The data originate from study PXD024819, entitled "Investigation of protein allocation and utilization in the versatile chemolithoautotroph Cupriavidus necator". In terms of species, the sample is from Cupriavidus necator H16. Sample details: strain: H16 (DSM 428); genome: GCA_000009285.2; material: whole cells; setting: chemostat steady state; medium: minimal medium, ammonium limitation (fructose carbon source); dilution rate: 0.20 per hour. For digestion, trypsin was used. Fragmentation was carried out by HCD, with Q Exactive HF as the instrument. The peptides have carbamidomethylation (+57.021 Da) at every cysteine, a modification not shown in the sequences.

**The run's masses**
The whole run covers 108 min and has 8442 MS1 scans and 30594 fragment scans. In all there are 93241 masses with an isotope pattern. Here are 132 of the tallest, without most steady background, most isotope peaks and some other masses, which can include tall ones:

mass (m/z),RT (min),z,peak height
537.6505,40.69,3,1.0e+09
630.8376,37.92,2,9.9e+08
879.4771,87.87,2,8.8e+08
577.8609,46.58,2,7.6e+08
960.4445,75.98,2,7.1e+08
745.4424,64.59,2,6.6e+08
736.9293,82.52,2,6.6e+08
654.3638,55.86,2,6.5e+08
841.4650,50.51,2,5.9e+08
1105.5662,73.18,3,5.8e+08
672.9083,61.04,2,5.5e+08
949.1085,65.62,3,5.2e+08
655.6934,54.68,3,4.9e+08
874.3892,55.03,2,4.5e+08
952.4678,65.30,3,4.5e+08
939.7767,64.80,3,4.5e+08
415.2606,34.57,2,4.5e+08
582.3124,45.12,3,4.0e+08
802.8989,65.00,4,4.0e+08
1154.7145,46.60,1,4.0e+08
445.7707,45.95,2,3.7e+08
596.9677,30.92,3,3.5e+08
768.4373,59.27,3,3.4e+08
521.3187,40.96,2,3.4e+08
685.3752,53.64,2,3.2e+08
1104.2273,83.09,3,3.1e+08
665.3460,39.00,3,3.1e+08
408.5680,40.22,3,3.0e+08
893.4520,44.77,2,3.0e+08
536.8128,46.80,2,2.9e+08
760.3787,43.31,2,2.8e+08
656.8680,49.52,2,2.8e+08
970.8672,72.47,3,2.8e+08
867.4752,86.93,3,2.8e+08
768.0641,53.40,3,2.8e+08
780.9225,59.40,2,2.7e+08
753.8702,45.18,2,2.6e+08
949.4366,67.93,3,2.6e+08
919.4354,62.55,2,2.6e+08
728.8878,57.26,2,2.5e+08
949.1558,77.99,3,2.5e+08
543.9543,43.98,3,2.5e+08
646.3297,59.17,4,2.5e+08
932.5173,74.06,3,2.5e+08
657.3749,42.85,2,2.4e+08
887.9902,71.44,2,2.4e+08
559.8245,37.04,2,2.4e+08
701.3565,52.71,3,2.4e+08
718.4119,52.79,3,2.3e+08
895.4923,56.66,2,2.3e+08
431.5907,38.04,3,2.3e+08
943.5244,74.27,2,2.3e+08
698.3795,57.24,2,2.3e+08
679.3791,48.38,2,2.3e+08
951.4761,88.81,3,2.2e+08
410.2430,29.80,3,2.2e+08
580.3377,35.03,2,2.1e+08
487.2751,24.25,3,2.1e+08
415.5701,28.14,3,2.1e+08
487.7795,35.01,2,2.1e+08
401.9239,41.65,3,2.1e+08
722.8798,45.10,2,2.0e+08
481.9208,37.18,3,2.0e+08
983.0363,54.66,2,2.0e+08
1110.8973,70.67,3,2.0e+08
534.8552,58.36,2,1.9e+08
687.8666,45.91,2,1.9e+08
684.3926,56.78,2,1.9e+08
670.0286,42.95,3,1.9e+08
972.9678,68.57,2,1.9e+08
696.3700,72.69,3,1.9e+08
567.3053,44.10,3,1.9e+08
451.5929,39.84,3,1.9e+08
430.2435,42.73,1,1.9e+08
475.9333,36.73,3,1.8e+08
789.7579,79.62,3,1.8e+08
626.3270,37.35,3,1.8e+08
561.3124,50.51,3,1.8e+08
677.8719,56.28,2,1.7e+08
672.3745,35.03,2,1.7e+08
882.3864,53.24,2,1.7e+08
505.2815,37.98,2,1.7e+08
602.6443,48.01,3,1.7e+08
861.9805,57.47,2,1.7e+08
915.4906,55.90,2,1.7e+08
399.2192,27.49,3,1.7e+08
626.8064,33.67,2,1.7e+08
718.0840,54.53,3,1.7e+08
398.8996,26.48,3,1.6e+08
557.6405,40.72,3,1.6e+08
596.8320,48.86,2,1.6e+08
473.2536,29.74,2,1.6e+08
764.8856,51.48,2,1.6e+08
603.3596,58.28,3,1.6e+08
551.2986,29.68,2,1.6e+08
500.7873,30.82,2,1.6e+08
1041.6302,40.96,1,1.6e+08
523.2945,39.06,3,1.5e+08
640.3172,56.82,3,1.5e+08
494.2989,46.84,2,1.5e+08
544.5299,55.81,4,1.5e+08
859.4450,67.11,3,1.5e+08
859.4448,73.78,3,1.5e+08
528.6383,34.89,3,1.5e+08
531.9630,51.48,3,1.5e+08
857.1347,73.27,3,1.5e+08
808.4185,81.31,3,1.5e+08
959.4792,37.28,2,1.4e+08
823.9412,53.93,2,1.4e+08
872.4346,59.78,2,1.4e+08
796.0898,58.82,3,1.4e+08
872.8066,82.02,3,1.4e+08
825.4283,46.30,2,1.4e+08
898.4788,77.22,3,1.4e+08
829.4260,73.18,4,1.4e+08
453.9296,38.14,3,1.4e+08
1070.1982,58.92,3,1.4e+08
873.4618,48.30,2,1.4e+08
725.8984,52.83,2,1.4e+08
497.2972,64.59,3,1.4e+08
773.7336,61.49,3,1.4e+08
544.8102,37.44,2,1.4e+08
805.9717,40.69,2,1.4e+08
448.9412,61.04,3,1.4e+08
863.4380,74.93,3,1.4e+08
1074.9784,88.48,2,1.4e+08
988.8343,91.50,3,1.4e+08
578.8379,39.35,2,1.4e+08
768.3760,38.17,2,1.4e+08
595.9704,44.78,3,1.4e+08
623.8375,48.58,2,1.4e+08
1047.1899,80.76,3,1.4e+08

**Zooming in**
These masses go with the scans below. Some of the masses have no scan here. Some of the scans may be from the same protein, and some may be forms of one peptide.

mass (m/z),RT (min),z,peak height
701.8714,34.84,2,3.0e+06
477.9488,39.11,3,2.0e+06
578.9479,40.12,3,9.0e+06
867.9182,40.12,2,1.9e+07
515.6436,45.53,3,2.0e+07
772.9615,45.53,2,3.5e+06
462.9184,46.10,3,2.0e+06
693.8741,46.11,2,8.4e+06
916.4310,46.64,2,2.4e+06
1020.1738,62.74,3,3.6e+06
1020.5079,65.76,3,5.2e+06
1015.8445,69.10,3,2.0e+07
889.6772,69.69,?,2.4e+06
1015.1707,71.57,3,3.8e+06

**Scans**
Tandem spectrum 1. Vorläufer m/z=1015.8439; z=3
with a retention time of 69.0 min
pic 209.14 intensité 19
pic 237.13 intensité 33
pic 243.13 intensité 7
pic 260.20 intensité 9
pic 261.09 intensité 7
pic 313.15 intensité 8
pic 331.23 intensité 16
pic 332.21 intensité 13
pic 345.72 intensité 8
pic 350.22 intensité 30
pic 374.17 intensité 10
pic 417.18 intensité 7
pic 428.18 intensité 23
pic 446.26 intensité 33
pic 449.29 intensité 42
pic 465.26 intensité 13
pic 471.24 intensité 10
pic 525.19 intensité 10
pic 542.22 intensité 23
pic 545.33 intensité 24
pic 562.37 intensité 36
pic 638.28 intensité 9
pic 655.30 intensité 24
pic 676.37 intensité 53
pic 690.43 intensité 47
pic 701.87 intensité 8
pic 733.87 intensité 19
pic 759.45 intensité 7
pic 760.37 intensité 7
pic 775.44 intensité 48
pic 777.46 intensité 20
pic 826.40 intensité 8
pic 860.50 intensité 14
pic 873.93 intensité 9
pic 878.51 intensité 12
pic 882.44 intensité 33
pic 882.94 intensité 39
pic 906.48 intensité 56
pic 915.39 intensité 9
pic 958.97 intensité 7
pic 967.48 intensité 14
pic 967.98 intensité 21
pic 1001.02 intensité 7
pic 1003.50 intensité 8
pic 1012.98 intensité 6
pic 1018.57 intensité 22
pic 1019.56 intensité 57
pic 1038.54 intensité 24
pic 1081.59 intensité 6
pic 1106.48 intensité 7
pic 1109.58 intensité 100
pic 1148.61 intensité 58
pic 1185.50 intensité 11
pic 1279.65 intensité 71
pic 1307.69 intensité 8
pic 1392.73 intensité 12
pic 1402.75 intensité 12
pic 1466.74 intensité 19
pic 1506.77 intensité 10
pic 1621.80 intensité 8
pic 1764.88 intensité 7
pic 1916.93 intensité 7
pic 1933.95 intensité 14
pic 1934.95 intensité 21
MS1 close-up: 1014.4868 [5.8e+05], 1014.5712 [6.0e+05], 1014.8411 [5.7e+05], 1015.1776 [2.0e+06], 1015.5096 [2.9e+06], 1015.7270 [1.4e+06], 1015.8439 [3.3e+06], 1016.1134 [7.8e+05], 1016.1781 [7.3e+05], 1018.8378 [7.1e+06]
Fragment assignments: 260.20 (y2 +LK), 331.23 (y3 +A), 446.26 (y4 +D), 545.33 (y5 +V), 676.37 (y6 +M), 775.44 (y7 +V), 906.48 (y8 +M), 1019.56 (y9 +L), 1148.61 (y10 +E), 1279.65 (y11 +M), 1392.73 (y12 +L), 1506.77 (y13 +N), 1621.80 (y14 +D), 1933.95 (y17 +PTN), 967.48 (y17 2+), 237.13 (b2 +HV), 350.22 (b3 +I), 449.29 (b4 +V), 562.37 (b5 +L), 690.43 (b6 +Q), 345.72 (b6 2+), 777.46 (b7 +S), 878.51 (b8 +T), 1038.54 (b9 +C), 1109.58 (b10 +A), 1307.69 (b12 +PT), 882.44 (b16 2+), 1916.93 (y17-NH3), 958.97 (y17-NH3 2+), 332.21 (b3-H2O), 759.45 (b7-H2O), 860.50 (b8-H2O), 873.93 (b16-NH3 2+), 209.14 (a2), 1081.59 (a10), 243.13 (int(EL)), 261.09 (int(ME)), 313.15 (int(PTN)), 374.17 (int(LME)), 417.18 (int(MVDA)), 428.18 (int(PTND)), 542.22 (int(PTNDN)), 655.30 (int(PTNDNL)), 882.94 (b16 2+ M+1), 967.98 (y17 2+ M+1), 1934.95 (y17 M+1)
Shortlist:
1. HVIVLQSTCAPTNDNLMELMVMVDALK selected as M+3	high

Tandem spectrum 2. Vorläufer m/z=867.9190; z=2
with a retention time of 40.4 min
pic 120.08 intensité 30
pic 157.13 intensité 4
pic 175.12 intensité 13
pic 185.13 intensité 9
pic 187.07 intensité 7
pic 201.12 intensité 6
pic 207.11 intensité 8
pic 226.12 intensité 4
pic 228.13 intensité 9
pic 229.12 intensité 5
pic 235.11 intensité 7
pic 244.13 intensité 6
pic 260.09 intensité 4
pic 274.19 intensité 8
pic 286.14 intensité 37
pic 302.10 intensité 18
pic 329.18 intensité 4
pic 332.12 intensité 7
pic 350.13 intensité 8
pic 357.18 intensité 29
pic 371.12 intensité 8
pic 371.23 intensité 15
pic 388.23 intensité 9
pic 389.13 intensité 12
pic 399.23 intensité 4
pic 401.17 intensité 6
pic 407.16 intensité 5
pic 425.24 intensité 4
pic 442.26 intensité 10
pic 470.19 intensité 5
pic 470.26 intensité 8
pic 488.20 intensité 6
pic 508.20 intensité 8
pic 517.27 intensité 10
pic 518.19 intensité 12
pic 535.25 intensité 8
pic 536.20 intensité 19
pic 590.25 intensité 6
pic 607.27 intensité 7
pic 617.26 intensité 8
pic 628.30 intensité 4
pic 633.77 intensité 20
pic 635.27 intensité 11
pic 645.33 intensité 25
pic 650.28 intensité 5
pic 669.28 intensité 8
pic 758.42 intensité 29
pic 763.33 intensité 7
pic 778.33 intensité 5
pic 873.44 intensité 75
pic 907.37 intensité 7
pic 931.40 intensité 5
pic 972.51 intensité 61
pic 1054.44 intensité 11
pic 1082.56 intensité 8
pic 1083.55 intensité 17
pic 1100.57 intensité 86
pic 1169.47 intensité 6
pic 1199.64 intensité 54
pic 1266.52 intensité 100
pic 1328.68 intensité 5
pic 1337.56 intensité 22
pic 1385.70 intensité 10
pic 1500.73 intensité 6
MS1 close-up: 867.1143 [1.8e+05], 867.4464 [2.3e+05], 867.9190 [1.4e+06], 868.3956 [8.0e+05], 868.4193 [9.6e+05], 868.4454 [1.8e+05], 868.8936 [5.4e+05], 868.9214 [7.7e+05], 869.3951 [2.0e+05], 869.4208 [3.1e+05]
Fragment assignments: 175.12 (y1 +R), 274.19 (y2 +V), 388.23 (y3 +N), 517.27 (y4 +E), 645.33 (y5 +Q), 758.42 (y6 +I), 873.44 (y7 +D), 972.51 (y8 +V), 1100.57 (y9 +Q), 1199.64 (y10 +V), 1328.68 (y11 +E), 1385.70 (y12 +G), 1500.73 (y13 +D), 235.11 (b2 +FS), 350.13 (b3 +D), 407.16 (b4 +G), 536.20 (b5 +E), 635.27 (b6 +V), 763.33 (b7 +Q), 1082.56 (y9-H2O), 1083.55 (y9-NH3), 332.12 (b3-H2O), 518.19 (b5-H2O), 617.26 (b6-H2O), 207.11 (a2), 508.20 (a5), 607.27 (a6), 187.07 (int(GE)), 201.12 (int(EV-CO)), 228.13 (int(VQ)), 229.12 (int(EV)), 260.09 (int(SDG)), 286.14 (int(GEV)), 302.10 (int(DGE)), 357.18 (int(EVQ)), 389.13 (int(SDGE)), 401.17 (int(DGEV)), 120.08 (imm. F)
Shortlist:
1. FSDGEVQVDIQENVR	high

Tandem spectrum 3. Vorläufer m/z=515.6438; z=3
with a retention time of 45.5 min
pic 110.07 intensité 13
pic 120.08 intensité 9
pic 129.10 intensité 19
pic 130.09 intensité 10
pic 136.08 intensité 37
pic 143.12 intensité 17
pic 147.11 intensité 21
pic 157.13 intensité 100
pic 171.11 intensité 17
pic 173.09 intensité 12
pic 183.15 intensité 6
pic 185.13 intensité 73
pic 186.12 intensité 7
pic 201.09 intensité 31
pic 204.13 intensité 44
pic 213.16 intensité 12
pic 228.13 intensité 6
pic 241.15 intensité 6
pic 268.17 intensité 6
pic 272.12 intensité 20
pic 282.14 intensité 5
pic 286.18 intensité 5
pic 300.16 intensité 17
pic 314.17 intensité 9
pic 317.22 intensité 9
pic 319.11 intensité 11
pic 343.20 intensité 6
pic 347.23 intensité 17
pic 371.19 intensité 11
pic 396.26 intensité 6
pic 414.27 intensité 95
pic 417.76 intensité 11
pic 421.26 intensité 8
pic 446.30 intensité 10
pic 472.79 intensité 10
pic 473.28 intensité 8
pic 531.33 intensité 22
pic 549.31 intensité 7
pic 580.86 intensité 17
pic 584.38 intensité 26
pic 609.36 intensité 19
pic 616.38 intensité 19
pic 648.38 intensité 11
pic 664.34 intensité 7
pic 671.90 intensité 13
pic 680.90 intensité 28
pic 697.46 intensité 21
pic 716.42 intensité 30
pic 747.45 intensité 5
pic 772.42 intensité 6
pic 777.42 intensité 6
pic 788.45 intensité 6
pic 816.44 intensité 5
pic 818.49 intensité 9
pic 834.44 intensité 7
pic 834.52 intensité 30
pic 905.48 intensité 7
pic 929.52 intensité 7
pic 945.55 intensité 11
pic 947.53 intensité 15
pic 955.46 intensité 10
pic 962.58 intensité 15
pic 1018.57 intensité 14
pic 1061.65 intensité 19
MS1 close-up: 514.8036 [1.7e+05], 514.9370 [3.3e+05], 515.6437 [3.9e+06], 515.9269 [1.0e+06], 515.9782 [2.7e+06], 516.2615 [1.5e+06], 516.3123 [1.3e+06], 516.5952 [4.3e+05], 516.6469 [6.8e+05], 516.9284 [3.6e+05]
Fragment assignments: 147.11 (y1 +K), 204.13 (y2 +G), 317.22 (y3 +L), 414.27 (y4 +P), 584.38 (y6 +GI), 697.46 (y7 +L), 834.52 (y8 +H), 417.76 (y8 2+), 962.58 (y9 +Q), 1061.65 (y10 +V), 531.33 (y10 2+), 580.86 (y11 2+ +V), 616.38 (y12 2+ +A), 680.90 (y13 2+ +E), 716.42 (y14 2+ +A), 185.13 (b2 +LA), 314.17 (b3 +E), 1018.57 (b10), 129.10 (y1-H2O), 130.09 (y1-NH3), 186.12 (y2-H2O), 396.26 (y4-H2O), 945.55 (y9-NH3), 473.28 (y9-NH3 2+), 671.90 (y13-H2O 2+), 157.13 (a2), 286.18 (a3), 143.12 (int(AV-CO)), 171.11 (int(AV)), 173.09 (int(AE-CO)), 201.09 (int(AE)), 228.13 (int(VQ)), 268.17 (int(GIP)), 272.12 (int(AEA)), 282.14 (int(EAV-H2O)), 300.16 (int(EAV)), 371.19 (int(AEAV)), 421.26 (int(HLGI)), 110.07 (imm. H)
Shortlist:
1. LAEAVVQHLGIPLGK	high

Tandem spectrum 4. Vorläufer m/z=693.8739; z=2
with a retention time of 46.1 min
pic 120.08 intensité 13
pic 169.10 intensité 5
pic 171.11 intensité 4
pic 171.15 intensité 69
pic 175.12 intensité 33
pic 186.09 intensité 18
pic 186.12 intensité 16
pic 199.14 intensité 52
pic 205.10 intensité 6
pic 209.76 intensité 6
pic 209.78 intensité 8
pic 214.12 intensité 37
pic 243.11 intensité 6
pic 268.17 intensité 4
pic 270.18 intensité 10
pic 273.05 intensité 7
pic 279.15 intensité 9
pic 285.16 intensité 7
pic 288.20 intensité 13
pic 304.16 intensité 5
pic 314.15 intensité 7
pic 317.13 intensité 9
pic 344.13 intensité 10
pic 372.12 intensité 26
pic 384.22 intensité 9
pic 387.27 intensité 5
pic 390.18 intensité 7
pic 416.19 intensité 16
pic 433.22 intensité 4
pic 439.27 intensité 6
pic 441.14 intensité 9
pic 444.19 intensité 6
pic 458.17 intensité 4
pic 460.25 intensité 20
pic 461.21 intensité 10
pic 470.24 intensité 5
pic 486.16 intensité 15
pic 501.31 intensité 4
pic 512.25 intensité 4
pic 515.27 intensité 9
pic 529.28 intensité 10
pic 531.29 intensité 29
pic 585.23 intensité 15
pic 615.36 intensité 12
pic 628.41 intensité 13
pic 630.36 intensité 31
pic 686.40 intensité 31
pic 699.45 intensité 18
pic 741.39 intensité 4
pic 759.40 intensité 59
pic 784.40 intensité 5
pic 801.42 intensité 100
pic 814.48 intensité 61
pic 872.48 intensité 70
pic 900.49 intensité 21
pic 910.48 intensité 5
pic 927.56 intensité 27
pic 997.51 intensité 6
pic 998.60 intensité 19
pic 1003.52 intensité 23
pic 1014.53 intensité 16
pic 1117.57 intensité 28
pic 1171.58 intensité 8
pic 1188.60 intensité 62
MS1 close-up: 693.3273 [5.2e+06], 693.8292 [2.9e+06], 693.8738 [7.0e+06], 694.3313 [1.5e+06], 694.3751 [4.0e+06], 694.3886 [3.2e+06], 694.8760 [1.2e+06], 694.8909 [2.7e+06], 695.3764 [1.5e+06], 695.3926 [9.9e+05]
Fragment assignments: 175.12 (y1 +R), 304.16 (y2 +E), 460.25 (y4 +GV), 531.29 (y5 +A), 630.36 (y6 +V), 759.40 (y7 +E), 872.48 (y8 +L), 1003.52 (y9 +M), 1117.57 (y10 +N), 1188.60 (y11 +A), 199.14 (b2 +VV), 270.18 (b3 +A), 384.22 (b4 +N), 515.27 (b5 +M), 741.39 (y7-H2O), 1171.58 (y11-NH3), 910.48 (b9-NH3), 171.15 (a2), 171.11 (int(VA)), 186.09 (int(AN)), 285.16 (int(VAN)), 317.13 (int(ANM)), 416.19 (int(VANM))
Shortlist:
1. VVANMLEVAGVER	high

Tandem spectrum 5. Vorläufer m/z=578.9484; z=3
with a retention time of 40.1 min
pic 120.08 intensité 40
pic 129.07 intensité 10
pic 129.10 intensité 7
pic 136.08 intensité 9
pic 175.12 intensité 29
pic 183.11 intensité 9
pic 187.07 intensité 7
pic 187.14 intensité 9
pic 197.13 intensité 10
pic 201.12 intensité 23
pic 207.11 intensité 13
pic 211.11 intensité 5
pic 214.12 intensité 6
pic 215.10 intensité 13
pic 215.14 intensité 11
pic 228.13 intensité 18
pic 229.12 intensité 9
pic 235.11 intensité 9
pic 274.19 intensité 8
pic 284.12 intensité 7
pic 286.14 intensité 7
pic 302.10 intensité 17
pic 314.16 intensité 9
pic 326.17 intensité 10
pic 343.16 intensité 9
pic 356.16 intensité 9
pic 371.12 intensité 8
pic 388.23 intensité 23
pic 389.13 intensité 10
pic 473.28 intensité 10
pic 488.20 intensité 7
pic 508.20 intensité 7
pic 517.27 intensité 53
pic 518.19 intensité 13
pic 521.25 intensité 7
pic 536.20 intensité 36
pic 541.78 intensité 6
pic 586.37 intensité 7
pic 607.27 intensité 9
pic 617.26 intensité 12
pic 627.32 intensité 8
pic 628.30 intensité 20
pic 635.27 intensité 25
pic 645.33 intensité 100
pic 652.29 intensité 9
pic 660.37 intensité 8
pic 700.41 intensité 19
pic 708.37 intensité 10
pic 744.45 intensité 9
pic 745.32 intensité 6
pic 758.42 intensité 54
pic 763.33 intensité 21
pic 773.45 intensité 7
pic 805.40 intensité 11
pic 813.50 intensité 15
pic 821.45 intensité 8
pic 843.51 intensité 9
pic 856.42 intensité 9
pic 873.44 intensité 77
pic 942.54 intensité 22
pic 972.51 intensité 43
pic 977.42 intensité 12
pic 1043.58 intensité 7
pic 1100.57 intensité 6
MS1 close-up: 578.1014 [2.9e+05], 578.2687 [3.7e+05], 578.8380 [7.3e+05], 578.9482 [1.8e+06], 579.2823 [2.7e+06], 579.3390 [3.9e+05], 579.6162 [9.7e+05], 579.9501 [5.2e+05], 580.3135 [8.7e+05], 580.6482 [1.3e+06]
Same neutral mass as scan 2, in a different charge state and at about the same time. The peaks in common include scan 2's y2, y3, y4, y5, y6, y7, y8 and y9.
Fragment assignments: 175.12 (y1 +R), 274.19 (y2 +V), 388.23 (y3 +N), 517.27 (y4 +E), 645.33 (y5 +Q), 758.42 (y6 +I), 873.44 (y7 +D), 972.51 (y8 +V), 1100.57 (y9 +Q), 235.11 (b2 +FS), 536.20 (b5 +DGE), 635.27 (b6 +V), 763.33 (b7 +Q), 977.42 (b9 +VD), 627.32 (y5-H2O), 628.30 (y5-NH3), 314.16 (y5-H2O 2+), 856.42 (y7-NH3), 541.78 (y9-H2O 2+), 518.19 (b5-H2O), 617.26 (b6-H2O), 745.32 (b7-H2O), 207.11 (a2), 508.20 (a5), 607.27 (a6), 187.07 (int(GE)), 201.12 (int(EV-CO)), 211.11 (int(EV-H2O)), 214.12 (int(NV)), 215.10 (int(VD)), 228.13 (int(VQ)), 229.12 (int(EV)), 286.14 (int(GEV)), 302.10 (int(DGE)), 343.16 (int(QVD)), 389.13 (int(SDGE)), 120.08 (imm. F)
Shortlist:
1. FSDGEVQVDIQENVR	high
Probably co-isolated: LTELNLQAVR [z=2] - 215.14 (b2), 473.28 (y4), 586.37 (y5), 700.41 (y6), 813.50 (y7), 942.54 (y8), 1043.58 (y9)

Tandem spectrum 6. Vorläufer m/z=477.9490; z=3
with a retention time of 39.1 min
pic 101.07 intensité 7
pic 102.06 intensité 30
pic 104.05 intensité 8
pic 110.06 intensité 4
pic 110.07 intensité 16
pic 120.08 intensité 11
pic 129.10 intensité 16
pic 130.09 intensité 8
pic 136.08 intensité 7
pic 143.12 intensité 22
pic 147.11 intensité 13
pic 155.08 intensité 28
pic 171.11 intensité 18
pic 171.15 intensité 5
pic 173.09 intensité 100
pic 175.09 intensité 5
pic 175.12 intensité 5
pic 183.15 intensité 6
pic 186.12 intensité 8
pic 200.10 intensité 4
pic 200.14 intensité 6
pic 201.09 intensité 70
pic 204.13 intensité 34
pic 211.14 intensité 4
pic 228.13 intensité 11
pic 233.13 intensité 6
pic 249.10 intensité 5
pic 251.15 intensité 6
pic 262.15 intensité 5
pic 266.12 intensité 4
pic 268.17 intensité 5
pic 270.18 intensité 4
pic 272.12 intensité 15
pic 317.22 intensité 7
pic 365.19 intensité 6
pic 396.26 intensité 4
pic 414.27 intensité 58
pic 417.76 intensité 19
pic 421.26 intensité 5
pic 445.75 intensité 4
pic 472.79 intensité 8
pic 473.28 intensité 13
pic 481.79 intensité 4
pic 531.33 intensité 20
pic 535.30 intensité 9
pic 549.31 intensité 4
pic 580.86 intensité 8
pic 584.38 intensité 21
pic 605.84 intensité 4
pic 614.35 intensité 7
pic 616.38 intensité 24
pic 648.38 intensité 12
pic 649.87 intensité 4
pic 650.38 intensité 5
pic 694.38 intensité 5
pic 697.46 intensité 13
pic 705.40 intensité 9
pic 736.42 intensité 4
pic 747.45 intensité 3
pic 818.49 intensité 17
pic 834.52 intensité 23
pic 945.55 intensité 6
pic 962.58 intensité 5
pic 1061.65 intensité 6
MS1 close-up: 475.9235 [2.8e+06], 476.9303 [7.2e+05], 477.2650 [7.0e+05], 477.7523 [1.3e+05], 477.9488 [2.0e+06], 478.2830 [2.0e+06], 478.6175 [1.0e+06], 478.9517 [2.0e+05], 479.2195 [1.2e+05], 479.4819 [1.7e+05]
Relative to scan 3, this peptide measures about 113.08 Da lighter. Shared peaks include scan 3's y7, y8, y8 2+, y9, y10, y10 2+, y11 2+ and y12 2+. Moved by the same mass: that scan's b3 to 201.09 (b2 here).
Fragment assignments: 147.11 (y1 +K), 204.13 (y2 +G), 317.22 (y3 +L), 414.27 (y4 +P), 584.38 (y6 +GI), 697.46 (y7 +L), 834.52 (y8 +H), 417.76 (y8 2+), 962.58 (y9 +Q), 481.79 (y9 2+), 1061.65 (y10 +V), 531.33 (y10 2+), 580.86 (y11 2+ +V), 616.38 (y12 2+ +A), 201.09 (b2 +AE), 272.12 (b3 +A), 129.10 (y1-H2O), 130.09 (y1-NH3), 186.12 (y2-H2O), 396.26 (y4-H2O), 945.55 (y9-NH3), 473.28 (y9-NH3 2+), 549.31 (b11-H2O 2+), 173.09 (a2), 143.12 (int(AV-CO)), 171.11 (int(AV)), 183.15 (int(IP-CO)), 200.14 (int(VQ-CO)), 211.14 (int(IP)), 228.13 (int(VQ)), 251.15 (int(HL)), 266.12 (int(QH)), 268.17 (int(GIP)), 270.18 (int(AVV)), 365.19 (int(VQH)), 421.26 (int(HLGI)), 101.07 (imm. Q), 102.06 (imm. E), 110.07 (imm. H)
Shortlist:
1. AEAVVQHLGIPLGK	high

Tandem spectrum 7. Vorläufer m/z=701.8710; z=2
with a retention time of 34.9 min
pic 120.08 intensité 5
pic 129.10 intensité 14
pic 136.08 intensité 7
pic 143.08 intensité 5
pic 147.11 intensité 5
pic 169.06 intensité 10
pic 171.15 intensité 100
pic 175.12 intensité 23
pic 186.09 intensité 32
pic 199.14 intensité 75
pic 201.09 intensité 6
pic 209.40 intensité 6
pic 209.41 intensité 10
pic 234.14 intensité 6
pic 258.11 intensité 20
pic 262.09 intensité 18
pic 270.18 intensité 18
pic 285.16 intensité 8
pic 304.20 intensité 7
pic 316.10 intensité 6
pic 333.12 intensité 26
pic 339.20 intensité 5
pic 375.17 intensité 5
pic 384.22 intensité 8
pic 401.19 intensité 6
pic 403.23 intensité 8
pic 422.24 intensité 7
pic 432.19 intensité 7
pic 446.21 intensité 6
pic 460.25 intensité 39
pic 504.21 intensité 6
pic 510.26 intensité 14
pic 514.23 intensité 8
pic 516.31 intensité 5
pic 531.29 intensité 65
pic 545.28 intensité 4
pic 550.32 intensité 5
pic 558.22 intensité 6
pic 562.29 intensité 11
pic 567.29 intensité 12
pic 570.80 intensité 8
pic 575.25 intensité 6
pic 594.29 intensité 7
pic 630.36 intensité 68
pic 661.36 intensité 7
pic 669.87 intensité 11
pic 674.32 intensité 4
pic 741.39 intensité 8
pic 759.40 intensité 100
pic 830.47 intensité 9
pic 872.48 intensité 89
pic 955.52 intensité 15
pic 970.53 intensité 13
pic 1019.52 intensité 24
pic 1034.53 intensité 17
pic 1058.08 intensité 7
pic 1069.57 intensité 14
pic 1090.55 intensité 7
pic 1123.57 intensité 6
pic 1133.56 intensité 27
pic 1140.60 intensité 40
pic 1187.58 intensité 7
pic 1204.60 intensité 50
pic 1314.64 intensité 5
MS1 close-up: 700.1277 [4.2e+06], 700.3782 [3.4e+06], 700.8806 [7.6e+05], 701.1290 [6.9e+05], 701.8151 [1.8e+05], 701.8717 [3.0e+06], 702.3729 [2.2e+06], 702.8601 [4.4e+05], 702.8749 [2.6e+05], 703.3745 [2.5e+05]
Relative to scan 4, this peptide measures about 15.99 Da heavier. Shared peaks include scan 4's b3, b4, y1, y4, y5, y6, y7 and y8. Shifted by that mass: scan 4's y9 to 1019.52, y10 to 1133.56, y11 to 1204.60.
Fragment assignments: 175.12 (y1 +R), 403.23 (y3 +VE), 460.25 (y4 +G), 531.29 (y5 +A), 630.36 (y6 +V), 759.40 (y7 +E), 872.48 (y8 +L), 1019.52 (y9 +M(+15.99)), 510.26 (y9 2+), 1133.56 (y10 +N), 567.29 (y10 2+), 1204.60 (y11 +A), 199.14 (b2 +VV), 270.18 (b3 +A), 384.22 (b4 +N), 741.39 (y7-H2O), 955.52 (y9-CH4SO), 1069.57 (y10-CH4SO), 1140.60 (y11-CH4SO), 1187.58 (y11-NH3), 594.29 (y11-NH3 2+), 514.23 (b5-NH3), 171.15 (a2), 669.87 (precursor-CH4SO 2+), 186.09 (int(AN)), 262.09 (int(NM(+15.99))), 285.16 (int(VAN)), 333.12 (int(ANM(+15.99))), 375.17 (int(NM(+15.99)L)), 432.19 (int(VANM(+15.99))), 446.21 (int(ANM(+15.99)L)), 504.21 (int(NM(+15.99)LE))
Shortlist:
1. VVANM(+15.99)LEVAGVER	high
Probably co-isolated: AADLGM(+15.99)NTVLVER [z=2] - 143.08 (b2), 258.11 (b3), 516.31 (y4), 575.25 (b6), 830.47 (y7), 1034.53 (y9)

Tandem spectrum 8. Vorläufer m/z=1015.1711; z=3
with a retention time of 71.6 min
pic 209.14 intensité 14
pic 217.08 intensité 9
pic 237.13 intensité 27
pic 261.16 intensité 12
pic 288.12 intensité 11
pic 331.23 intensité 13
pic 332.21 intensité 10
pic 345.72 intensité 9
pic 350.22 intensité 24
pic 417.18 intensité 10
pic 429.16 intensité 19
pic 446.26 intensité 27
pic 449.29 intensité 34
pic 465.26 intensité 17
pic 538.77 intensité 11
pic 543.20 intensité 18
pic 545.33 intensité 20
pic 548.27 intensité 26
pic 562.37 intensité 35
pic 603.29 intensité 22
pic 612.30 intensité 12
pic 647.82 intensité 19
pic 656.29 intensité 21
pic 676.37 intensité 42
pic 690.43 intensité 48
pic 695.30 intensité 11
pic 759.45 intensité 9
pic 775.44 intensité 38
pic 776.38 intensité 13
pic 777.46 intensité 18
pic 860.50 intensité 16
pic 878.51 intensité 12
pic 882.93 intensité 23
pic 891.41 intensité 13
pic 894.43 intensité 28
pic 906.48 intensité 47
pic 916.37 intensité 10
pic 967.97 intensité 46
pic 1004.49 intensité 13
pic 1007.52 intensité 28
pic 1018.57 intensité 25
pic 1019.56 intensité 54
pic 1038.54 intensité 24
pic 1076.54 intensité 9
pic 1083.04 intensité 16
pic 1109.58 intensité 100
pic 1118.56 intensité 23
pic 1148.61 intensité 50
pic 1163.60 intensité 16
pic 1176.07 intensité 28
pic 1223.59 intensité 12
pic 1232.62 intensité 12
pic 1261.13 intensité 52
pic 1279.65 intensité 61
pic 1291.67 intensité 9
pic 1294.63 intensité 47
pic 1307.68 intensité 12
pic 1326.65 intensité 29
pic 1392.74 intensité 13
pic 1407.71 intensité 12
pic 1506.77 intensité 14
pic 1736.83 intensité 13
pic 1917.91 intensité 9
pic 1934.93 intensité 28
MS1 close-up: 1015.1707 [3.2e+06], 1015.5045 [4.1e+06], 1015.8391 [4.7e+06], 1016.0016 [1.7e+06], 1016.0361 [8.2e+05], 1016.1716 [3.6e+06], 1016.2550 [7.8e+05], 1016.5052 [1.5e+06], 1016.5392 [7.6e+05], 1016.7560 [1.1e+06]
Fragment assignments: 331.23 (y3 +ALK), 446.26 (y4 +D), 545.33 (y5 +V), 676.37 (y6 +M), 775.44 (y7 +V), 906.48 (y8 +M), 1019.56 (y9 +L), 1148.61 (y10 +E), 1279.65 (y11 +M), 1392.74 (y12 +L), 1506.77 (y13 +N), 1736.83 (y15 +N(+0.98)D), 1934.93 (y17 +PT), 967.97 (y17 2+), 237.13 (b2 +HV), 350.22 (b3 +I), 449.29 (b4 +V), 562.37 (b5 +L), 690.43 (b6 +Q), 345.72 (b6 2+), 777.46 (b7 +S), 878.51 (b8 +T), 1038.54 (b9 +C), 1109.58 (b10 +A), 1307.68 (b12 +PT), 882.93 (b16 2+), 1917.91 (y17-NH3), 332.21 (b3-H2O), 759.45 (b7-H2O), 860.50 (b8-H2O), 209.14 (a2), 217.08 (int(TN(+0.98))), 417.18 (int(MVDA)), 429.16 (int(PTN(+0.98)D)), 543.20 (int(PTN(+0.98)DN)), 656.29 (int(PTN(+0.98)DNL))
Shortlist:
1. HVIVLQSTCAPTN(+0.98)DNLMELMVMVDALK	fairly high
2. HVIVLQSTCAPTNDN(+0.98)LMELMVMVDALK	very low
Too few site-determining ions to place the modification firmly.

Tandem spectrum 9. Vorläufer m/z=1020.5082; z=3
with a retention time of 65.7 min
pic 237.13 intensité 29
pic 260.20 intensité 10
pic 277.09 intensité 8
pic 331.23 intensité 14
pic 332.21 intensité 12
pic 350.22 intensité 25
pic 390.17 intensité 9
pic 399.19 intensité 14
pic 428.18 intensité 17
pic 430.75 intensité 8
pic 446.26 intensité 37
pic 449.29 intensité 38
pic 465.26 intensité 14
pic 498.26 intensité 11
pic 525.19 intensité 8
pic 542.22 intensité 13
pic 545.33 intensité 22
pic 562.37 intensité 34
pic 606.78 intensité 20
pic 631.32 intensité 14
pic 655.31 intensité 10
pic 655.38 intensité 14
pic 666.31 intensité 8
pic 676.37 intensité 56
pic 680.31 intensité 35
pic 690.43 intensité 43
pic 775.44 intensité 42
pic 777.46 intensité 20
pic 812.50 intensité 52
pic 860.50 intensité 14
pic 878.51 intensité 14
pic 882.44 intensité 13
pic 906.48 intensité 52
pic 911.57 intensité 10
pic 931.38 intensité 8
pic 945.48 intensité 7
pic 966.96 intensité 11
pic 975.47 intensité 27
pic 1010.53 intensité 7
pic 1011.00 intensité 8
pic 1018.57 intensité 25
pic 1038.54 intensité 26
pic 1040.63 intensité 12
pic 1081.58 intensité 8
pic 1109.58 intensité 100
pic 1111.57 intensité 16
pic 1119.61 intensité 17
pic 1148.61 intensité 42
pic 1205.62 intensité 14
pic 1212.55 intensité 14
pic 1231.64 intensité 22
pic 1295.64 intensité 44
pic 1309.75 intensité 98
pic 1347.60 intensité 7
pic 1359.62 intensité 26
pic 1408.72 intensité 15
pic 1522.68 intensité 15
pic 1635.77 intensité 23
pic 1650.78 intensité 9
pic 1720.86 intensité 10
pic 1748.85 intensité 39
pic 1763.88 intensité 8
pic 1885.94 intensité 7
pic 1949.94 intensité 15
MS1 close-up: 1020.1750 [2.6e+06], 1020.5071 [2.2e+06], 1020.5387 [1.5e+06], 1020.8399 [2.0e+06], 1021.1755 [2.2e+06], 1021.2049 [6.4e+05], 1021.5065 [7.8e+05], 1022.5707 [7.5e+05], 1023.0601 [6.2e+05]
Fragment assignments: 260.20 (y2 +LK), 331.23 (y3 +A), 446.26 (y4 +D), 545.33 (y5 +V), 676.37 (y6 +M), 775.44 (y7 +V), 906.48 (y8 +M), 1148.61 (y10 +EL), 1295.64 (y11 +M(+15.99)), 1408.72 (y12 +L), 1949.94 (y17), 975.47 (y17 2+), 1011.00 (y18 2+ +A), 237.13 (b2 +HV), 350.22 (b3 +I), 449.29 (b4 +V), 562.37 (b5 +L), 690.43 (b6 +Q), 777.46 (b7 +S), 878.51 (b8 +T), 1038.54 (b9 +C), 1109.58 (b10 +A), 1650.78 (b15), 1763.88 (b16 +L), 882.44 (b16 2+), 1231.64 (y11-CH4SO), 1885.94 (y17-CH4SO), 966.96 (y17-NH3 2+), 332.21 (b3-H2O), 860.50 (b8-H2O), 430.75 (b8-H2O 2+), 1081.58 (a10), 277.09 (int(M(+15.99)E)), 390.17 (int(LM(+15.99)E)), 428.18 (int(PTND)), 542.22 (int(PTNDN)), 655.31 (int(PTNDNL))
Shortlist:
1. HVIVLQSTCAPTNDNLM(+15.99)ELMVMVDALK selected as M+1	high

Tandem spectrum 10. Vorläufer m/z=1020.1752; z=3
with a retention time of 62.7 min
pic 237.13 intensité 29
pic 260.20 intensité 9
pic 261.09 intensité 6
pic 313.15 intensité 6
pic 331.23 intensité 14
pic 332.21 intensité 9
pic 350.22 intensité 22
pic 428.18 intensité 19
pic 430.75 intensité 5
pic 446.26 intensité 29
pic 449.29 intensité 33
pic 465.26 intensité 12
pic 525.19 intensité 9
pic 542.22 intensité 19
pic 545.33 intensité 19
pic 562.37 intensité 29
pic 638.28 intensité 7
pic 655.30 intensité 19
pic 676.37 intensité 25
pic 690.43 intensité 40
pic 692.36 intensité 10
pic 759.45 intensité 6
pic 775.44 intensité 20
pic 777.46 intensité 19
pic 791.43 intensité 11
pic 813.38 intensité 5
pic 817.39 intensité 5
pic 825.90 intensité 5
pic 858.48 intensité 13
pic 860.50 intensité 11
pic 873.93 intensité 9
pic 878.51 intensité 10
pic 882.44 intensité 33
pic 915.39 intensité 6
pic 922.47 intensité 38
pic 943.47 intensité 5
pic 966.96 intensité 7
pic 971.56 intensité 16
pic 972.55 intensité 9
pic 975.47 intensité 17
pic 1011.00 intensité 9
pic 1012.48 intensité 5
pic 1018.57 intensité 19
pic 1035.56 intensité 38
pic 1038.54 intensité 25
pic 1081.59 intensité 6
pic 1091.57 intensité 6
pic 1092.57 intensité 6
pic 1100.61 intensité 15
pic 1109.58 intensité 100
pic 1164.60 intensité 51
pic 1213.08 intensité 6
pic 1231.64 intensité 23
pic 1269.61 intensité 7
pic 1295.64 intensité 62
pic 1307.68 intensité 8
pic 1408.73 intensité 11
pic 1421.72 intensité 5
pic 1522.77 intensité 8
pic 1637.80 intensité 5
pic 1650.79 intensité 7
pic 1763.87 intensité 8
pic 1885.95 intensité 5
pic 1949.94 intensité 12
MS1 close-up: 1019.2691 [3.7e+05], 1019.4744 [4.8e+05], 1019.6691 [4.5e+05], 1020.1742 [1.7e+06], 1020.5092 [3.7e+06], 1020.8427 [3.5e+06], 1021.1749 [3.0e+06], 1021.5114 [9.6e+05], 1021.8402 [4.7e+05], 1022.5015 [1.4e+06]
Compared with scan 8, the neutral mass is about 15.01 Da heavier. Shared peaks include that scan's b9, b10, b12, y3, y4, y5, y6 and y7. Moved by the same mass, divided by the ion's charge: scan 8's y17 to 1949.94, y17 2+ to 975.47.
Fragment assignments: 260.20 (y2 +LK), 331.23 (y3 +A), 446.26 (y4 +D), 545.33 (y5 +V), 676.37 (y6 +M), 775.44 (y7 +V), 922.47 (y8 +M(+15.99)), 1035.56 (y9 +L), 1164.60 (y10 +E), 1295.64 (y11 +M), 1408.73 (y12 +L), 1522.77 (y13 +N), 1637.80 (y14 +D), 1949.94 (y17 +PTN), 975.47 (y17 2+), 1011.00 (y18 2+ +A), 237.13 (b2 +HV), 350.22 (b3 +I), 449.29 (b4 +V), 562.37 (b5 +L), 690.43 (b6 +Q), 777.46 (b7 +S), 878.51 (b8 +T), 1038.54 (b9 +C), 1109.58 (b10 +A), 1307.68 (b12 +PT), 1421.72 (b13 +N), 1650.79 (b15 +DN), 825.90 (b15 2+), 1763.87 (b16 +L), 882.44 (b16 2+), 1012.48 (b18 2+ +ME), 858.48 (y8-CH4SO), 971.56 (y9-CH4SO), 1100.61 (y10-CH4SO), 1231.64 (y11-CH4SO), 1885.95 (y17-CH4SO), 943.47 (y17-CH4SO 2+), 966.96 (y17-NH3 2+), 332.21 (b3-H2O), 759.45 (b7-H2O), 860.50 (b8-H2O), 430.75 (b8-H2O 2+), 1091.57 (b10-H2O), 817.39 (b15-NH3 2+), 873.93 (b16-NH3 2+), 1081.59 (a10), 261.09 (int(ME)), 313.15 (int(PTN)), 428.18 (int(PTND)), 542.22 (int(PTNDN)), 655.30 (int(PTNDNL)), 1092.57 (b10-H2O M+1)
Shortlist:
1. HVIVLQSTCAPTNDNLMELM(+15.99)VMVDALK	medium
2. HVIVLQSTCAPTNDNLMELMVM(+15.99)VDALK	very low
Too few site-determining ions to place the modification firmly.

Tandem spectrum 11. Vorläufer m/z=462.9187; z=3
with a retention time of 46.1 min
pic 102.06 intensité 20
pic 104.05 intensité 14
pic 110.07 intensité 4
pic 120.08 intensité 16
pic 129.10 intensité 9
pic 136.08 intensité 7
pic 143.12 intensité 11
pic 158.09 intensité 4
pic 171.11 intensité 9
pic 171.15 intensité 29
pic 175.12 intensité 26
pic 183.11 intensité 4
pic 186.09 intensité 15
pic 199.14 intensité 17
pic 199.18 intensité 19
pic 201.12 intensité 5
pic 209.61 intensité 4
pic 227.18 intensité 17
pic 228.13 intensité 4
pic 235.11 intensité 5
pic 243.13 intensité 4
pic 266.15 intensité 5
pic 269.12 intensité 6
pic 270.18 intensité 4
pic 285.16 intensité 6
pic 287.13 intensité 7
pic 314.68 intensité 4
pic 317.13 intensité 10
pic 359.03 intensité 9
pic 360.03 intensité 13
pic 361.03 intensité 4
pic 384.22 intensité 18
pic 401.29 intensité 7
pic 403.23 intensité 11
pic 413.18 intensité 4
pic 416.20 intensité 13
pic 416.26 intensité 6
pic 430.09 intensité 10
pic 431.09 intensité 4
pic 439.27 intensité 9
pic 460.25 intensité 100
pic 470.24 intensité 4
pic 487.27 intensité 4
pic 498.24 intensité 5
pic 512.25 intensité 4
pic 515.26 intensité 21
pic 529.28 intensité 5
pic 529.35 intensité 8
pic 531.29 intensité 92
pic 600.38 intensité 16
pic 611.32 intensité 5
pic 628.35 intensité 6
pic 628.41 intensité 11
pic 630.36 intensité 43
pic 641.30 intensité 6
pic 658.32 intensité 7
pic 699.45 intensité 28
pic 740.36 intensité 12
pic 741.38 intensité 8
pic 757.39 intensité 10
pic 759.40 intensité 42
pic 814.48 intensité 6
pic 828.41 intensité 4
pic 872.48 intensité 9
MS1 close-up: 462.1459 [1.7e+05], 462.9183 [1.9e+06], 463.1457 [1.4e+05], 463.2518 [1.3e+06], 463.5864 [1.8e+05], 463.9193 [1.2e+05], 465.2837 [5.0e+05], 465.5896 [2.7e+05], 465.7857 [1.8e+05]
The same neutral mass as scan 4, in a different charge state and at about the same time. Recurring here: that scan's b4, b5, y1, y4, y5, y6, y7 and y8.
Fragment assignments: 175.12 (y1 +R), 403.23 (y3 +VE), 460.25 (y4 +G), 531.29 (y5 +A), 266.15 (y5 2+), 630.36 (y6 +V), 759.40 (y7 +E), 872.48 (y8 +L), 199.14 (b2 +VV), 270.18 (b3 +A), 384.22 (b4 +N), 515.26 (b5 +M), 628.35 (b6 +L), 757.39 (b7 +E), 158.09 (y1-NH3), 287.13 (y2-NH3), 741.38 (y7-H2O), 498.24 (b5-NH3), 611.32 (b6-NH3), 740.36 (b7-NH3), 171.15 (a2), 487.27 (a5), 143.12 (int(VA-CO)), 171.11 (int(VA)), 186.09 (int(AN)), 228.13 (int(VAG)), 243.13 (int(LE)), 285.16 (int(VAN)), 317.13 (int(ANM)), 416.20 (int(VANM)), 102.06 (imm. E), 104.05 (imm. M)
Shortlist:
1. VVANMLEVAGVER	high

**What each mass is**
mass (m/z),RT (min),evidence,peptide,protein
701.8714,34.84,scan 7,VVANM(+15.99)LEVAGVER,prsA
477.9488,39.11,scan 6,AEAVVQHLGIPLGK,prsA
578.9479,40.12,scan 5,FSDGEVQVDIQENVR,prsA
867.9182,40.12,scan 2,FSDGEVQVDIQENVR,prsA
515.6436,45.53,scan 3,LAEAVVQHLGIPLGK,prsA
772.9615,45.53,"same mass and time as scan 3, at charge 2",LAEAVVQHLGIPLGK,prsA
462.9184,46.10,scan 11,VVANMLEVAGVER,prsA
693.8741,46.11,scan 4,VVANMLEVAGVER,prsA
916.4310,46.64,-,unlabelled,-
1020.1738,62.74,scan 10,HVIVLQSTCAPTNDNLMELM(+15.99)VMVDALK (site uncertain),prsA
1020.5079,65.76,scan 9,HVIVLQSTCAPTNDNLM(+15.99)ELMVMVDALK selected as M+1,prsA
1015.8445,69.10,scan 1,HVIVLQSTCAPTNDNLMELMVMVDALK selected as M+3,prsA
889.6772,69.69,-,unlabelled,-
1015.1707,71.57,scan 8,HVIVLQSTCAPTN(+0.98)DNLMELMVMVDALK (site uncertain),prsA

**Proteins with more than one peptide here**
- Scans 1, 2, 3, 4, 5, 6, 7, 8, 9, 10 and 11: 5 peptides of Ribose-phosphate pyrophosphokinase (prsA, Q0KEP8). These scans cover residues 17-31, 37-51, 54-80 and 114-126 of its 317 residues.